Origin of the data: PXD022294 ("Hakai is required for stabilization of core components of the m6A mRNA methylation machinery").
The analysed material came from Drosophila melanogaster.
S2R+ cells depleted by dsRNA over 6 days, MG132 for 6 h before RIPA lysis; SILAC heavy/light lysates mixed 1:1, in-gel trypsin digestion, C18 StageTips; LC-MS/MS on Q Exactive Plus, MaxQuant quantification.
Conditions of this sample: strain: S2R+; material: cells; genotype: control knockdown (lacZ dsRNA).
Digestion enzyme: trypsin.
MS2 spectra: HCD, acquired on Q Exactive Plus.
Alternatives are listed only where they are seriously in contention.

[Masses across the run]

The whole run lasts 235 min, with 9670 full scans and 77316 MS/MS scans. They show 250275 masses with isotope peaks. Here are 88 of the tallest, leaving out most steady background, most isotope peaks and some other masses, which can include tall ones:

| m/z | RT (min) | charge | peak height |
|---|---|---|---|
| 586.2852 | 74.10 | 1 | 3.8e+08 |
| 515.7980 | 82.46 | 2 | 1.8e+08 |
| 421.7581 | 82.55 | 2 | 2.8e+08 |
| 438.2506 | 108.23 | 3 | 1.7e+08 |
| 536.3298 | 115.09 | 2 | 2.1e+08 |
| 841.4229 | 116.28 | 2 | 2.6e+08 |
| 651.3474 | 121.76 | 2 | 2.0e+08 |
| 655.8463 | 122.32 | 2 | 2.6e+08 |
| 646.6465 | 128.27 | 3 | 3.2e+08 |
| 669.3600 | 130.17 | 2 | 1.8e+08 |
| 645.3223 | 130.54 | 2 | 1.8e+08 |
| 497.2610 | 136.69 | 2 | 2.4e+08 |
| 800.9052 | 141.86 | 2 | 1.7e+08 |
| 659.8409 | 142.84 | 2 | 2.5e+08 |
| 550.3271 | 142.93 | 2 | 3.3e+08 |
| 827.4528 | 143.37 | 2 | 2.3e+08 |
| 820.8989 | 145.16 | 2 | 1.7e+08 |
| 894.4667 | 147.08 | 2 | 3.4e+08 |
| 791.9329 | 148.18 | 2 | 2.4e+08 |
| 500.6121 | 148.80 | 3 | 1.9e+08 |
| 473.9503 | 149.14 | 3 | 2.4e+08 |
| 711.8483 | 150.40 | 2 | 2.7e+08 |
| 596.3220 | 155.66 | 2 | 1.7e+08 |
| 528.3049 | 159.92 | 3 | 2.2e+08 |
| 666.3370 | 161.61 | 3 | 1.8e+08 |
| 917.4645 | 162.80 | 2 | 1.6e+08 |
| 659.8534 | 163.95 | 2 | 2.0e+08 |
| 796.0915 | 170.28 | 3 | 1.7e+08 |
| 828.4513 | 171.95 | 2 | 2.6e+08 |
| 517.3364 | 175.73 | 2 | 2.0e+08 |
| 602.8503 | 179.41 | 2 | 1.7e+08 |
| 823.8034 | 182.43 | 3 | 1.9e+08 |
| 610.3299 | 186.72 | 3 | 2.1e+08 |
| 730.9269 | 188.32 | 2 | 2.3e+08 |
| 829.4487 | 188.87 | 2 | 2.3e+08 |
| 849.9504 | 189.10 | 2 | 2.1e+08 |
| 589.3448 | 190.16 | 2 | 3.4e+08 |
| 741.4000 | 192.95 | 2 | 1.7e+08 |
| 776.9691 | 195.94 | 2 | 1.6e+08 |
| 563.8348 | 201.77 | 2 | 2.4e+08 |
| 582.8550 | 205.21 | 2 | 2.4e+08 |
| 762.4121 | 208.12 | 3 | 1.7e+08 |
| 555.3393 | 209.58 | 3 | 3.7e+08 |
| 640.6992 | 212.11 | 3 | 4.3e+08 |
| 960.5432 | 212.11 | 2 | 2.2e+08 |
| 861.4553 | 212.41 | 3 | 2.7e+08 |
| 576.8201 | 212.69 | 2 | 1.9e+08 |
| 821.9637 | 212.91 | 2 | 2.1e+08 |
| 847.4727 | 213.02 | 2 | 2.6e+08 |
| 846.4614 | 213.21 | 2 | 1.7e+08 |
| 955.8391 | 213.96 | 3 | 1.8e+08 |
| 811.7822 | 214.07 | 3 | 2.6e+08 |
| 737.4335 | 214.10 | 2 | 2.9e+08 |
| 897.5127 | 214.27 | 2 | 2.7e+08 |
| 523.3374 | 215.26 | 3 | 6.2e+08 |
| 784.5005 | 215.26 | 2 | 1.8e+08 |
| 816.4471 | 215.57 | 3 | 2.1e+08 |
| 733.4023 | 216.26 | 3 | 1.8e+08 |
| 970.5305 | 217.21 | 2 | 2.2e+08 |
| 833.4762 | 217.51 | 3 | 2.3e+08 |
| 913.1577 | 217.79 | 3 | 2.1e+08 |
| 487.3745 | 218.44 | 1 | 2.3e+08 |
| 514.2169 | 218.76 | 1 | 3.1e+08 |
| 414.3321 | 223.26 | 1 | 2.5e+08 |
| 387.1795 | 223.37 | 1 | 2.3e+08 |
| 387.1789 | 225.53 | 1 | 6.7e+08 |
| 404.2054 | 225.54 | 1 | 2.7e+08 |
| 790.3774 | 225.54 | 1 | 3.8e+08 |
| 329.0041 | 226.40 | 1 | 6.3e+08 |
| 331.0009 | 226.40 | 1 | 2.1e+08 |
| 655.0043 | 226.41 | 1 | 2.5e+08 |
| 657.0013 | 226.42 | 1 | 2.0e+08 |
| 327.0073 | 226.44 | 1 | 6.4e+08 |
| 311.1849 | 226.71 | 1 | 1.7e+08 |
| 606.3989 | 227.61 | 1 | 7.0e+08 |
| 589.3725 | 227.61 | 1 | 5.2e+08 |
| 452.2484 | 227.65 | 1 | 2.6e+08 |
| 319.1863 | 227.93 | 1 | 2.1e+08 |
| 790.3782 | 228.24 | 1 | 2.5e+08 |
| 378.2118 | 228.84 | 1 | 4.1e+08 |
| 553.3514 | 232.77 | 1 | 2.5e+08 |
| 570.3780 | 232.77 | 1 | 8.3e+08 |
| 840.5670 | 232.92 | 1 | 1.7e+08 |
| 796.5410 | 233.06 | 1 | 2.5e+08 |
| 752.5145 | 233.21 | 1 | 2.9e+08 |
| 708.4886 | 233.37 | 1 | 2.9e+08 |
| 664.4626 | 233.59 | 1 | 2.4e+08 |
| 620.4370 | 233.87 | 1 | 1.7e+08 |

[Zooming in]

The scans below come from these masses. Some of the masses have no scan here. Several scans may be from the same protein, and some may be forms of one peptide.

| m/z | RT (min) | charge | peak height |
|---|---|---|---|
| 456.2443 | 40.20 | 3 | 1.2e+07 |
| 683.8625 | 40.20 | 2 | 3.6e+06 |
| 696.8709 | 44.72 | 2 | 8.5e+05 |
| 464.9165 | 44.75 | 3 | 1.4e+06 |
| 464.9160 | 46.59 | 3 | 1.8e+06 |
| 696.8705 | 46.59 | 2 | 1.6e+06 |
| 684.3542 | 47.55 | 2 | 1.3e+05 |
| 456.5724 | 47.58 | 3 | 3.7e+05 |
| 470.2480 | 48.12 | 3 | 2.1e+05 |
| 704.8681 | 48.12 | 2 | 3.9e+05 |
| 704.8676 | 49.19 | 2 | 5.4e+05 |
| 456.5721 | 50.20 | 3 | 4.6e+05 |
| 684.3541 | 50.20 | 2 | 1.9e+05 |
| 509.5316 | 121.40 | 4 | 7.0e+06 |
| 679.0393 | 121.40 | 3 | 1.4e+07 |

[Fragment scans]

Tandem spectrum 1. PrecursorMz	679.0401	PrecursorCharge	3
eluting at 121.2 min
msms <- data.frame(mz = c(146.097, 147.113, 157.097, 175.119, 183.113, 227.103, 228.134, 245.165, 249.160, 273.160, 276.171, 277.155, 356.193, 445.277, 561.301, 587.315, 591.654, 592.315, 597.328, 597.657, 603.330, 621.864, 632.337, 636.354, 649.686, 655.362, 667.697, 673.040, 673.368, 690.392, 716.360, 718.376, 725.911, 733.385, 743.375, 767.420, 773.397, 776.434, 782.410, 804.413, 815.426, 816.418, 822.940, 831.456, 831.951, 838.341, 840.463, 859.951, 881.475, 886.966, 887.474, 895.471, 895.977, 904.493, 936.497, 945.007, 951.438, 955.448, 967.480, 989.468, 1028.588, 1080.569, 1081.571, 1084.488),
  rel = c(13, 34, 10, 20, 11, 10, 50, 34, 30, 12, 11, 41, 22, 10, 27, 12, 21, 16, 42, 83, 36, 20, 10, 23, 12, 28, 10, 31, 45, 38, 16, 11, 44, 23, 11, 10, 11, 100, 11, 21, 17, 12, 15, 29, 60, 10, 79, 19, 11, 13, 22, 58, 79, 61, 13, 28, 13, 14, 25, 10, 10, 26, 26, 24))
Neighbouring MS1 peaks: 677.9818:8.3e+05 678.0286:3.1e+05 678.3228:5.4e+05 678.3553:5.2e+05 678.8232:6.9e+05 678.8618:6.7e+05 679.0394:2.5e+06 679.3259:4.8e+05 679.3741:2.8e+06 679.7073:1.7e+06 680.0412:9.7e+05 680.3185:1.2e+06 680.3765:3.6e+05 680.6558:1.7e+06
Leading candidate: AGVQQTAHTIQGRLEQAVK
Estimated confidence: 99%
From: Vinculin (Vinc, O46037)
Explained peaks:
y14++	776.434
y16-NH3++	895.977
y15++	840.463
y16++	904.493
y15-NH3++	831.951
b17++	895.471
b3	228.134
prec-NH3+++	673.368
y13++	725.911
y12++	690.392
y16+++	603.330
y1	147.113
prec-H2O+++	673.040
y15-H2O++	831.456
y18+++	655.362
b18++	945.007
y17+++	636.354
b4	356.193
y11++	621.864
b16++	859.951
b18-NH3++	936.497
y4	445.277
y9	1028.588
internal GV	157.097

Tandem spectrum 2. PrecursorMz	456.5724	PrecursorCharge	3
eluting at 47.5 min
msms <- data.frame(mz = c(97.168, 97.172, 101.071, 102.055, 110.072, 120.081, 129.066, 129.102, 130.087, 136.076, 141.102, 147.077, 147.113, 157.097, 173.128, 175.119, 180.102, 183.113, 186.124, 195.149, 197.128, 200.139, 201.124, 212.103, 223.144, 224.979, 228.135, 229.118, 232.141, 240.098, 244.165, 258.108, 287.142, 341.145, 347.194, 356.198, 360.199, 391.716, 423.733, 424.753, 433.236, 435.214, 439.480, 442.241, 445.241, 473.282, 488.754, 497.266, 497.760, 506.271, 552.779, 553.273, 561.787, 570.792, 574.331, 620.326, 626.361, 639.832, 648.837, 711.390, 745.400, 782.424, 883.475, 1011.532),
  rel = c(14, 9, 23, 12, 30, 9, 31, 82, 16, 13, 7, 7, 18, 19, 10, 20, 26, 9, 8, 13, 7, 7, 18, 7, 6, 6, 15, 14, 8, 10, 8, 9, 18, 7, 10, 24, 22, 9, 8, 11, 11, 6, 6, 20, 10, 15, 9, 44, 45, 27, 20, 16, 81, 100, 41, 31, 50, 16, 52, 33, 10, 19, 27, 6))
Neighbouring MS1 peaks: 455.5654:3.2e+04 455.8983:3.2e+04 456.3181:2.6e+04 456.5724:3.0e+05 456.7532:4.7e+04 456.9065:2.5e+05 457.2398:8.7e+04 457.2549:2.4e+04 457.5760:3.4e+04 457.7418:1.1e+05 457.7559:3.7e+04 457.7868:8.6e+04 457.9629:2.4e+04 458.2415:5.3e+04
Leading candidate: AGVQ[Deamidated]QTAHTIQGR
Estimated confidence: 99%
From: Vinculin (Vinc, O46037)
Explained peaks:
y10++	570.792
internal GV-CO	129.102
y10-H2O++	561.787
y12++	648.837
y9-NH3++	497.760
y9-H2O++	497.266
y5	574.331
y6	711.390
y11++	620.326
b2	129.066
imm(H)	110.072
y8	883.475
y9++	506.271
y6++	356.198
a2	101.071
y3	360.199
y1	175.119
y8++	442.241
y7	782.424
internal GV	157.097
internal VQ[Deamidated]-CO	201.124
y12-H2O++	639.832
y4	473.282
b3	228.135
internal VQ[Deamidated]	229.118
y8-H2O++	433.236
y6-H2O++	347.194
y7++	391.716
internal Q[Deamidated]Q	258.108
y2	232.141
a3	200.139
y9	1011.532

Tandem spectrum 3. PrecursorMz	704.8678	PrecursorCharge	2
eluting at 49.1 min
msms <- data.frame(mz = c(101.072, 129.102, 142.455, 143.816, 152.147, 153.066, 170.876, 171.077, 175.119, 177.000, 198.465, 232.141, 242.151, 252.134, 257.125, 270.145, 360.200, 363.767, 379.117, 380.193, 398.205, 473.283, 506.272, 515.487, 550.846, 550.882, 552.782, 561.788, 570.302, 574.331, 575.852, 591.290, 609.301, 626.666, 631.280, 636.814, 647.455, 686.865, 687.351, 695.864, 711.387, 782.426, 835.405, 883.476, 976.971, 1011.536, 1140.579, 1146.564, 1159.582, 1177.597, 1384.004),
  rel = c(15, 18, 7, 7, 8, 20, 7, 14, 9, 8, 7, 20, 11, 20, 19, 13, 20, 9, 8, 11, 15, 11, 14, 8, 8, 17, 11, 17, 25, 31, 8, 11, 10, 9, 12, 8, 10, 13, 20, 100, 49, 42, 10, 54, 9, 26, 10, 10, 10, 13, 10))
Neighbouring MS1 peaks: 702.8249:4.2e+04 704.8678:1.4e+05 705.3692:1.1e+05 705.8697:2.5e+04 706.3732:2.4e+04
Relative to scan 2, this peptide measures about 41.03 Da heavier. Recurring here: that scan's y3, y4, y5, y6, y7, y8, y9 and y9++.
Leading candidate: [Acetyl]-AGVQQTAHTIQGR
Estimated confidence: 80%
Alternative assignments: something unlisted [20%]
From: Vinculin (Vinc, O46037), if the peptide is right
Explained peaks:
prec-H2O++	695.864
y8	883.476
y6	711.387
y7	782.426
y5	574.331
y9	1011.536
y10++	570.302
y2	232.141
b3-H2O	252.134
b2-H2O	153.066
y3	360.200
internal QQ	257.125
y10-NH3++	561.788
b4	398.205
imm(Q)	101.072
b2	171.077
y9++	506.272
b11	1177.597
b3	270.145
a3	242.151
y4	473.283
b4-H2O	380.193
b8	835.405
b11-H2O	1159.582
b6-H2O	609.301
y1	175.119

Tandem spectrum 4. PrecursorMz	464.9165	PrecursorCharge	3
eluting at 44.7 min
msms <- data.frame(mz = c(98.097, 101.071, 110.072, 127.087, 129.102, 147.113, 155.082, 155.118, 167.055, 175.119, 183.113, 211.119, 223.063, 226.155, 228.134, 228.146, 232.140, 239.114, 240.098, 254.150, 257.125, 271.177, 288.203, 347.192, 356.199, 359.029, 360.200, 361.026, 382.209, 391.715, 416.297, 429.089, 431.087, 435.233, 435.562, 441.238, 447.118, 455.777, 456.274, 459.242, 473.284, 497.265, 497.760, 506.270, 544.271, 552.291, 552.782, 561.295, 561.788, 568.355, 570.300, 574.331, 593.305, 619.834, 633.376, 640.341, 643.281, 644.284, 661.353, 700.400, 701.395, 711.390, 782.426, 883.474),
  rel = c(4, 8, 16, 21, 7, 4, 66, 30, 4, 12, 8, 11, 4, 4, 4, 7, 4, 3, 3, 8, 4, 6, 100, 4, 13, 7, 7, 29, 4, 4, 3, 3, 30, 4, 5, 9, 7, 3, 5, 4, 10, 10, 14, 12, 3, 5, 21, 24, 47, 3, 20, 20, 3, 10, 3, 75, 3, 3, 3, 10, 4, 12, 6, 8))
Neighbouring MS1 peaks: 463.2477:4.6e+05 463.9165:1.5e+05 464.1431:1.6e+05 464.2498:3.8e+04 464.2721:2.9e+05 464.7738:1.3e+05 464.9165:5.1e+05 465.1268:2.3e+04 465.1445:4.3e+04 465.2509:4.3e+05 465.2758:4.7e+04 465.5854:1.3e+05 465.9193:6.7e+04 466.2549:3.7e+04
Relative to scan 2, the neutral mass is about 25.03 Da heavier. The peaks in common include that scan's y4, y5, y6, y6++, y7, y7++, y8 and y9++.
Leading candidate: [Delta:H(2)C(2)]-AGVQQTAHTIQGR
Estimated confidence: 75%
Alternative assignments: something unlisted [25%]
From: Vinculin (Vinc, O46037), if the peptide is right
Explained peaks:
b2	155.082
y10-NH3++	561.788
y10-H2O++	561.295
a2	127.087
y5	574.331
y10++	570.300
imm(H)	110.072
y9-NH3++	497.760
y6++	356.199
y6	711.390
y1	175.119
y9++	506.270
internal HT-CO	211.119
y11++	619.834
y9-H2O++	497.265
y4	473.284
imm(Q)	101.071
y8	883.474
b3	254.150
y3	360.200
y7	782.426
a3	226.155
y7++	391.715
prec-NH3+++	459.242
internal QQ	257.125
y6-H2O++	347.192
internal VQ	228.134
b4	382.209
y2	232.140
internal HT	239.114
b6-H2O	593.305

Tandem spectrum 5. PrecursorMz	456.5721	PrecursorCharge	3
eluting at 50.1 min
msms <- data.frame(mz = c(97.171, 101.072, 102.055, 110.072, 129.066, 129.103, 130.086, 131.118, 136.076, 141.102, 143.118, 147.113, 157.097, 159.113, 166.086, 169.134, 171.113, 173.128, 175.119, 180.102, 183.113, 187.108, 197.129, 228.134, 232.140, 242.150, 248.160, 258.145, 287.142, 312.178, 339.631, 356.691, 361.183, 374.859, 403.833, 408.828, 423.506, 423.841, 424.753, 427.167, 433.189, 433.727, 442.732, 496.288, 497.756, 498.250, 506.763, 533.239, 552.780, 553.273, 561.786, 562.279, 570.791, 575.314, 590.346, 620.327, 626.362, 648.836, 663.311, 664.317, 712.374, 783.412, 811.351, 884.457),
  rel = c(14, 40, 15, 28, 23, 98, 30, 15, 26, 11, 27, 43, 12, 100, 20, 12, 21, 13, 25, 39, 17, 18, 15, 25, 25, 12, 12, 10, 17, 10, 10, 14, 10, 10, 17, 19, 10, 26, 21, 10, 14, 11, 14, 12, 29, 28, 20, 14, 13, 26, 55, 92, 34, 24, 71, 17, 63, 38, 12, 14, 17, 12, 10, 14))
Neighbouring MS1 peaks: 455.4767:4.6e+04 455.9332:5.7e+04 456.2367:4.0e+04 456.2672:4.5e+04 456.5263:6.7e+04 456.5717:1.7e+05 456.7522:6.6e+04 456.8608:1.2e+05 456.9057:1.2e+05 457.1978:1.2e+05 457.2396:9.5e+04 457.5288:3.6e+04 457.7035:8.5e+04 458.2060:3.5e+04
Same precursor as scan 2, but 3 min later. A modification may sit on another residue here, which would move the fragments between the two sites. Shared peaks include that scan's b2, b3, y1, y2, y10++, y11++ and y12++.
Leading candidate: AGVQQTAHTIQ[Deamidated]GR
Estimated confidence: 99%
From: Vinculin (Vinc, O46037)
Explained peaks:
y10-NH3++	562.279
y10-H2O++	561.786
a2	101.072
y12++	648.836
y10++	570.791
y9-H2O++	497.756
y9-NH3++	498.250
imm(H)	110.072
b3	228.134
y2	232.140
y1	175.119
y5	575.314
b2	129.066
y9++	506.763
y6	712.374
y11++	620.327
y6++	356.691
y8	884.457
y8++	442.732
y7	783.412
y8-H2O++	433.727
y3	361.183

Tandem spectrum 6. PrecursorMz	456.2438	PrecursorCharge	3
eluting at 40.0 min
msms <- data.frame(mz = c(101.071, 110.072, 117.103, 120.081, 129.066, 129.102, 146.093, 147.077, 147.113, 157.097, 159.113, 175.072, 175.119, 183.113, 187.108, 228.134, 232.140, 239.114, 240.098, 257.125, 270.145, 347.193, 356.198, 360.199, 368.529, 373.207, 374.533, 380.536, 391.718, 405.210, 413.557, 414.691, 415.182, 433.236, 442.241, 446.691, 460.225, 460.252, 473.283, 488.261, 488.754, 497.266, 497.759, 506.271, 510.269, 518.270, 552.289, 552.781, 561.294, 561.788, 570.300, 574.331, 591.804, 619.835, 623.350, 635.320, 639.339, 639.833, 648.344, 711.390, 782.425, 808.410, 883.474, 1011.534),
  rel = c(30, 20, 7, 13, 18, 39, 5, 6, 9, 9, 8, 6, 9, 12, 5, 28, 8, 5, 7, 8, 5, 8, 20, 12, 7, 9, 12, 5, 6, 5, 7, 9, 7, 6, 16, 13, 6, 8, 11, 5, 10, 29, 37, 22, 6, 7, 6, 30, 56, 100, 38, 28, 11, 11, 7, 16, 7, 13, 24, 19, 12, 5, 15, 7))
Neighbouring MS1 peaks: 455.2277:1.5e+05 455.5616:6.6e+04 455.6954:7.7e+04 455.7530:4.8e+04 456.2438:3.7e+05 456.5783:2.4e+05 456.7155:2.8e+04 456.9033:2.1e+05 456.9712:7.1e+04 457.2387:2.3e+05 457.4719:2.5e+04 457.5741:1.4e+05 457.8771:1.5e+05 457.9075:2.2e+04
Against scan 5, the neutral mass is about 0.98 Da lighter. Shared peaks include that scan's b2, b3, y1 and y2. Shifted by that mass: scan 5's y3 to 360.199, y5 to 574.331, y6 to 711.390, y7 to 782.425, y8 to 883.474.
Leading candidate: AGVQQTAHTIQGR
Estimated confidence: 99%
From: Vinculin (Vinc, O46037)
Explained peaks:
y10-NH3++	561.788
y10-H2O++	561.294
internal GV-CO	129.102
y10++	570.300
y9-NH3++	497.759
a2	101.071
y9-H2O++	497.266
y5	574.331
b3	228.134
y12++	648.344
y9++	506.271
imm(H)	110.072
y6	711.390
b2	129.066
y8++	442.241
y8	883.474
y12-NH3++	639.833
y7	782.425
y3	360.199
y11++	619.835
y4	473.283
internal GV	157.097
y1	175.119
internal QQ	257.125
y2	232.140
y6-H2O++	347.193
y11+++	413.557
y9	1011.534
y12-H2O++	639.339
y8-H2O++	433.236
y7++	391.718
y10+++	380.536
internal HT	239.114

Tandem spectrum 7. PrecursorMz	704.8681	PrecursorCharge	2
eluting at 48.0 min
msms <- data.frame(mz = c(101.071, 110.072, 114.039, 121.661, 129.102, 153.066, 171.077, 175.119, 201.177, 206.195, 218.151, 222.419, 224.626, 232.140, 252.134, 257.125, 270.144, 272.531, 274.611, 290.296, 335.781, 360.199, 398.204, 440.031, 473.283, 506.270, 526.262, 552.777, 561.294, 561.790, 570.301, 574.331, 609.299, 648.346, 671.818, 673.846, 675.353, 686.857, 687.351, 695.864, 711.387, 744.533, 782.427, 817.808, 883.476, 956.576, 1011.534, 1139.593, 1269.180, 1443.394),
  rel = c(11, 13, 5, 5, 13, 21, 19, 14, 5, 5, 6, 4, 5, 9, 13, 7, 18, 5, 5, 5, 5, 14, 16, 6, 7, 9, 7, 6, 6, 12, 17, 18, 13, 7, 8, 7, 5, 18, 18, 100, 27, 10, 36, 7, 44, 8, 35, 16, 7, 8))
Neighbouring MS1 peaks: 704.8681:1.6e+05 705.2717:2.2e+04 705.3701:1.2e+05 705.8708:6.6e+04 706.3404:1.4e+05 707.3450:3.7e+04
Compared with scan 6, the neutral mass is about 42.01 Da heavier. Recurring here: that scan's y5, y6, y7, y8, y9, y9++, y10++ and y12++. Moved by the same mass: scan 6's b2 to 171.077, b3 to 270.144.
Leading candidate: [Acetyl]-AGVQQTAHTIQGR
Estimated confidence: 90%
From: Vinculin (Vinc, O46037)
Explained peaks:
prec-H2O++	695.864
y8	883.476
y7	782.427
y9	1011.534
y6	711.387
b2-H2O	153.066
b2	171.077
y5	574.331
b3	270.144
y10++	570.301
y10	1139.593
b4	398.204
y3	360.199
y1	175.119
imm(H)	110.072
b6-H2O	609.299
b3-H2O	252.134
y10-NH3++	561.790
imm(Q)	101.071
y2	232.140
y9++	506.270
b5	526.262
internal QQ	257.125
y12++	648.346
y4	473.283
y10-H2O++	561.294

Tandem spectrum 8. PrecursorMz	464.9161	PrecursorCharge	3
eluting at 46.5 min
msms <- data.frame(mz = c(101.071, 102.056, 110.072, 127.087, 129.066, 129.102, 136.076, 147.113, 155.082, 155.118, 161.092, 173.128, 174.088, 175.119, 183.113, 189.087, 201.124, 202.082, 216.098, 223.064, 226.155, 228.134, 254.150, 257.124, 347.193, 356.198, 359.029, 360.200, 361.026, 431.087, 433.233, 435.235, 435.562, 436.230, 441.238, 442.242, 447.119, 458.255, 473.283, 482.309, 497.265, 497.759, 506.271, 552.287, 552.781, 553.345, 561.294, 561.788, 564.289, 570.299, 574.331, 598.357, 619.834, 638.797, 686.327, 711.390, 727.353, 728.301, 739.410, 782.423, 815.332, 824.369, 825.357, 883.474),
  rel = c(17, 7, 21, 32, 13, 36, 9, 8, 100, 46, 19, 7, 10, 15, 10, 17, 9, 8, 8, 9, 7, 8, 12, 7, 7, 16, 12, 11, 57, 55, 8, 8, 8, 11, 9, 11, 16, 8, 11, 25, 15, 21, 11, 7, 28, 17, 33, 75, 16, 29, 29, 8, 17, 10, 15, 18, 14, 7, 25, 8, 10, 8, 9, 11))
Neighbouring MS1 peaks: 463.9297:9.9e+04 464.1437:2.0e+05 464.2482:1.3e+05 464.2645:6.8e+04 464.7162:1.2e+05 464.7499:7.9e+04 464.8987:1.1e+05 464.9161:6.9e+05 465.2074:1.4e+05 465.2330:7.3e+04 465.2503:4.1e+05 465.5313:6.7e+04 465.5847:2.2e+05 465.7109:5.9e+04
Compared with scan 6, this peptide measures about 26.02 Da heavier. Shared peaks include scan 6's y5, y6, y7, y8, y8++, y9++, y10++ and y11++. Shifted by that mass: scan 6's b2 to 155.082, b3 to 254.150.
Leading candidate: [Delta:H(2)C(2)]-AGVQQTAHTIQGR
Estimated confidence: 80%
Alternative assignments: something unlisted [20%]
From: Vinculin (Vinc, O46037), if the peptide is right
Explained peaks:
b2	155.082
y10-NH3++	561.788
y10-H2O++	561.294
a2	127.087
y10++	570.299
y5	574.331
imm(H)	110.072
y9-NH3++	497.759
y6	711.390
y11++	619.834
imm(Q)	101.071
y6++	356.198
y9-H2O++	497.265
y1	175.119
b3	254.150
y3	360.200
y4	473.283
y8	883.474
y9++	506.271
y8++	442.242
y7	782.423
internal VQ	228.134
y8-H2O++	433.233
a3	226.155
y6-H2O++	347.193
internal QQ	257.124

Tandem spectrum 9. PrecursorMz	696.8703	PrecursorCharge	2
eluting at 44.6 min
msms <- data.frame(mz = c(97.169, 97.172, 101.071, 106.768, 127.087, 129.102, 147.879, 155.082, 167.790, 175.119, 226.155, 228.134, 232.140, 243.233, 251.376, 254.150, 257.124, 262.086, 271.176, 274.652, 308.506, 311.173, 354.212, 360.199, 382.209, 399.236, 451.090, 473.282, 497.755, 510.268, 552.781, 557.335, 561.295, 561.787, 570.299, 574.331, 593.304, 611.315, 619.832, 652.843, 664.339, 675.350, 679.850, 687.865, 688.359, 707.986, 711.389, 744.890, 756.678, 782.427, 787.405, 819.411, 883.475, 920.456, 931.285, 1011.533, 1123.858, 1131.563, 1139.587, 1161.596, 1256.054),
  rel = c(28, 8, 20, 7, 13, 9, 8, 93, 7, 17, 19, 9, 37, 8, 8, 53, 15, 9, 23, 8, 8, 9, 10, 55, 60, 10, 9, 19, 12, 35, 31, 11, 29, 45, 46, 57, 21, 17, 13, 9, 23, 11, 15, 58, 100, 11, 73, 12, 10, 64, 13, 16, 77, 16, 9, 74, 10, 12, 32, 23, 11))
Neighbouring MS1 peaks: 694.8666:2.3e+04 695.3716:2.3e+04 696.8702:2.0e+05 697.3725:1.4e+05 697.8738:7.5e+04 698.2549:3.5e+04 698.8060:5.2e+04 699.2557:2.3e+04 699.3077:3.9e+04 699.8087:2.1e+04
Relative to scan 6, this peptide measures about 26.02 Da heavier. Recurring here: scan 6's y4, y5, y6, y7, y8, y9, y10++ and y11++. Moved by the same mass: scan 6's b2 to 155.082, b3 to 254.150.
Leading candidate: [Delta:H(2)C(2)]-AGVQQTAHTIQGR
Estimated confidence: 90%
From: Vinculin (Vinc, O46037)
Explained peaks:
prec-NH3++	688.359
b2	155.082
y8	883.475
y9	1011.533
y6	711.389
y7	782.427
b4	382.209
prec-H2O++	687.865
y5	574.331
y3	360.199
b3	254.150
y10++	570.299
y10-NH3++	561.787
y2	232.140
b5	510.268
y10	1139.587
y10-H2O++	561.295
b7-H2O	664.339
b11	1161.596
b6-H2O	593.304
imm(Q)	101.071
a3	226.155
y4	473.282
y1	175.119
b6	611.315
b8	819.411
b9	920.456
internal QQ	257.124
y11++	619.832
a2	127.087
y9-NH3++	497.755
a4	354.212
internal VQ	228.134

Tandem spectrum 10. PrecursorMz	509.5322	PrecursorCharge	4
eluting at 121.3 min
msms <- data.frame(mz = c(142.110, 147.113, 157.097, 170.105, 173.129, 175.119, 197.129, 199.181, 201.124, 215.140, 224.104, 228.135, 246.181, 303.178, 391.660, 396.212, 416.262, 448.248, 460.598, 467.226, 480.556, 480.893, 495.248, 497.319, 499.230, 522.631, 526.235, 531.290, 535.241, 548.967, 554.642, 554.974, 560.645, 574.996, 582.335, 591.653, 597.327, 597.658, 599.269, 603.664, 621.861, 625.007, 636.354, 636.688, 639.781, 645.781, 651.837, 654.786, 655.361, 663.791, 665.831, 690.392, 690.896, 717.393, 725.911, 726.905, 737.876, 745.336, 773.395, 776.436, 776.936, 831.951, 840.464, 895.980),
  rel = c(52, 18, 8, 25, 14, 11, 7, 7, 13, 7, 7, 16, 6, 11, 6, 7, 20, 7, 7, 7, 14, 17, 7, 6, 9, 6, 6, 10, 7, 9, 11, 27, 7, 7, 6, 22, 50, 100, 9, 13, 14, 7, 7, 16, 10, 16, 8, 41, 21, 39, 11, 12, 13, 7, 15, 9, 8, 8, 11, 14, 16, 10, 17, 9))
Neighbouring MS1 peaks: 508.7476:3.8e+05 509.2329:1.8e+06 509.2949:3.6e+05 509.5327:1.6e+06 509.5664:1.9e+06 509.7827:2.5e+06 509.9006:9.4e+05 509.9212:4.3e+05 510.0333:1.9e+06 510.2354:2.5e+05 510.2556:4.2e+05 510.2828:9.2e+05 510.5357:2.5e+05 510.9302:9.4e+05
The same neutral mass as scan 1, in a different charge state and at about the same time. The peaks in common include that scan's y1, y11++, y12++, y13++, y14++, y15++, y17+++ and y18+++.
Leading candidate: AGVQQTAHTIQGRLEQAVK
Estimated confidence: 99%
From: Vinculin (Vinc, O46037)
Explained peaks:
y18+++	655.361
y1	147.113
y15++	840.464
y14++ isotope	776.936
b3	228.135
y13++	725.911
y14++	776.436
y11++	621.861
y12++ isotope	690.896
y12++	690.392
y15-NH3++	831.951
y16-NH3++	895.980
y13-NH3++	717.393
y15+++	560.645
y12+++	460.598
b5-NH3	467.226
y17+++	636.354
y2	246.181

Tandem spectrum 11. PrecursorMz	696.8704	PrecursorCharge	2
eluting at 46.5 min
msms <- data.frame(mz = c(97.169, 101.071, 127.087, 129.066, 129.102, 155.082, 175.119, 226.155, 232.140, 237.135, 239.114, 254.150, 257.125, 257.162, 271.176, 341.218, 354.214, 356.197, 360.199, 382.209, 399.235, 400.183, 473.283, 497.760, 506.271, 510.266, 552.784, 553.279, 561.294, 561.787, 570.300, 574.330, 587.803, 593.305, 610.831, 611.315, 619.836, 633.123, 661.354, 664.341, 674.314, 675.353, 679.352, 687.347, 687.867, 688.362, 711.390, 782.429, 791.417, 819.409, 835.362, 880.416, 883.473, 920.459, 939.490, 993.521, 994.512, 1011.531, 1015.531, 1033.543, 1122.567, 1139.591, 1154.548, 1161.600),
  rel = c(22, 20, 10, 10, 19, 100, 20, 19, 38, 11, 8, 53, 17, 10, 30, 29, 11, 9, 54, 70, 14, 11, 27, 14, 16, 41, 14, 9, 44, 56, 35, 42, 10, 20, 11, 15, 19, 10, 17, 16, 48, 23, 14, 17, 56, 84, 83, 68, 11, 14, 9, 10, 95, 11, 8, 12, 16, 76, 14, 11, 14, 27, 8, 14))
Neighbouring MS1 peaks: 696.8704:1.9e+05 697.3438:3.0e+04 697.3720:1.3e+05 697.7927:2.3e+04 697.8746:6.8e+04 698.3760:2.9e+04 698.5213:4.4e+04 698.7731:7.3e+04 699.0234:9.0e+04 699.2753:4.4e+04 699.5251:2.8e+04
The same precursor as scan 9, but 2 min later. Recurring here: that scan's y5, y6, y7, y8, y9, y10, y10++ and y11++.
Leading candidate: [Delta:H(2)C(2)]-AGVQQTAHTIQGR
Estimated confidence: 90%
From: Vinculin (Vinc, O46037)
Explained peaks:
b2	155.082
y8	883.473
prec-NH3++	688.362
y6	711.390
y9	1011.531
b4	382.209
y7	782.429
y10-NH3++	561.787
prec-H2O++	687.867
y3	360.199
b3	254.150
y10-H2O++	561.294
y5	574.330
b5	510.266
y2	232.140
y10++	570.300
y4	473.283
y10	1139.591
b6-H2O	593.305
imm(Q)	101.071
y1	175.119
a3	226.155
y11++	619.836
internal QQ	257.125
y9++	506.271
b7-H2O	664.341
y9-NH3	994.512
b6	611.315
y9-NH3++	497.760
b10-H2O	1015.531
b11	1161.600
b8	819.409
y10-NH3	1122.567
y9-H2O	993.521
a4	354.214
b9	920.459
b10	1033.543
y11-H2O++	610.831
a8	791.417
a2	127.087
y6++	356.197
internal HT	239.114

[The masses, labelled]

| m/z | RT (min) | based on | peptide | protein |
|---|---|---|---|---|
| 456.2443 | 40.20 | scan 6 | AGVQQTAHTIQGR | Vinc |
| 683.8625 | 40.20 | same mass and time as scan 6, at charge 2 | AGVQQTAHTIQGR | Vinc |
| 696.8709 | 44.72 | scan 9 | [Delta:H(2)C(2)]-AGVQQTAHTIQGR | Vinc |
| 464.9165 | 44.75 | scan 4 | [Delta:H(2)C(2)]-AGVQQTAHTIQGR (uncertain) | Vinc, if the peptide is right |
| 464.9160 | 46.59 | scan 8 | [Delta:H(2)C(2)]-AGVQQTAHTIQGR (uncertain) | Vinc, if the peptide is right |
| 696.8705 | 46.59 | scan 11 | [Delta:H(2)C(2)]-AGVQQTAHTIQGR | Vinc |
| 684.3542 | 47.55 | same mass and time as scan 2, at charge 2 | AGVQ[Deamidated]QTAHTIQGR | Vinc |
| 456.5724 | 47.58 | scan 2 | AGVQ[Deamidated]QTAHTIQGR | Vinc |
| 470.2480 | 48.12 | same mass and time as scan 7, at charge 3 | [Acetyl]-AGVQQTAHTIQGR | Vinc |
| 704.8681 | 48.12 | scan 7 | [Acetyl]-AGVQQTAHTIQGR | Vinc |
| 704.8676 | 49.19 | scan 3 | [Acetyl]-AGVQQTAHTIQGR (uncertain) | Vinc, if the peptide is right |
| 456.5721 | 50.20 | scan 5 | AGVQQTAHTIQ[Deamidated]GR | Vinc |
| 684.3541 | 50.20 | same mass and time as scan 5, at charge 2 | AGVQQTAHTIQ[Deamidated]GR | Vinc |
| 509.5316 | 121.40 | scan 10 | AGVQQTAHTIQGRLEQAVK | Vinc |
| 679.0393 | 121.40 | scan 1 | AGVQQTAHTIQGRLEQAVK | Vinc |

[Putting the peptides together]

- Scans 1, 2, 5, 6, 7, 9, 10 and 11: 2 peptides of Vinculin (Vinc, O46037). These scans cover residues 376-394 of its 961 residues. Scans 3, 4 and 8 may belong here too.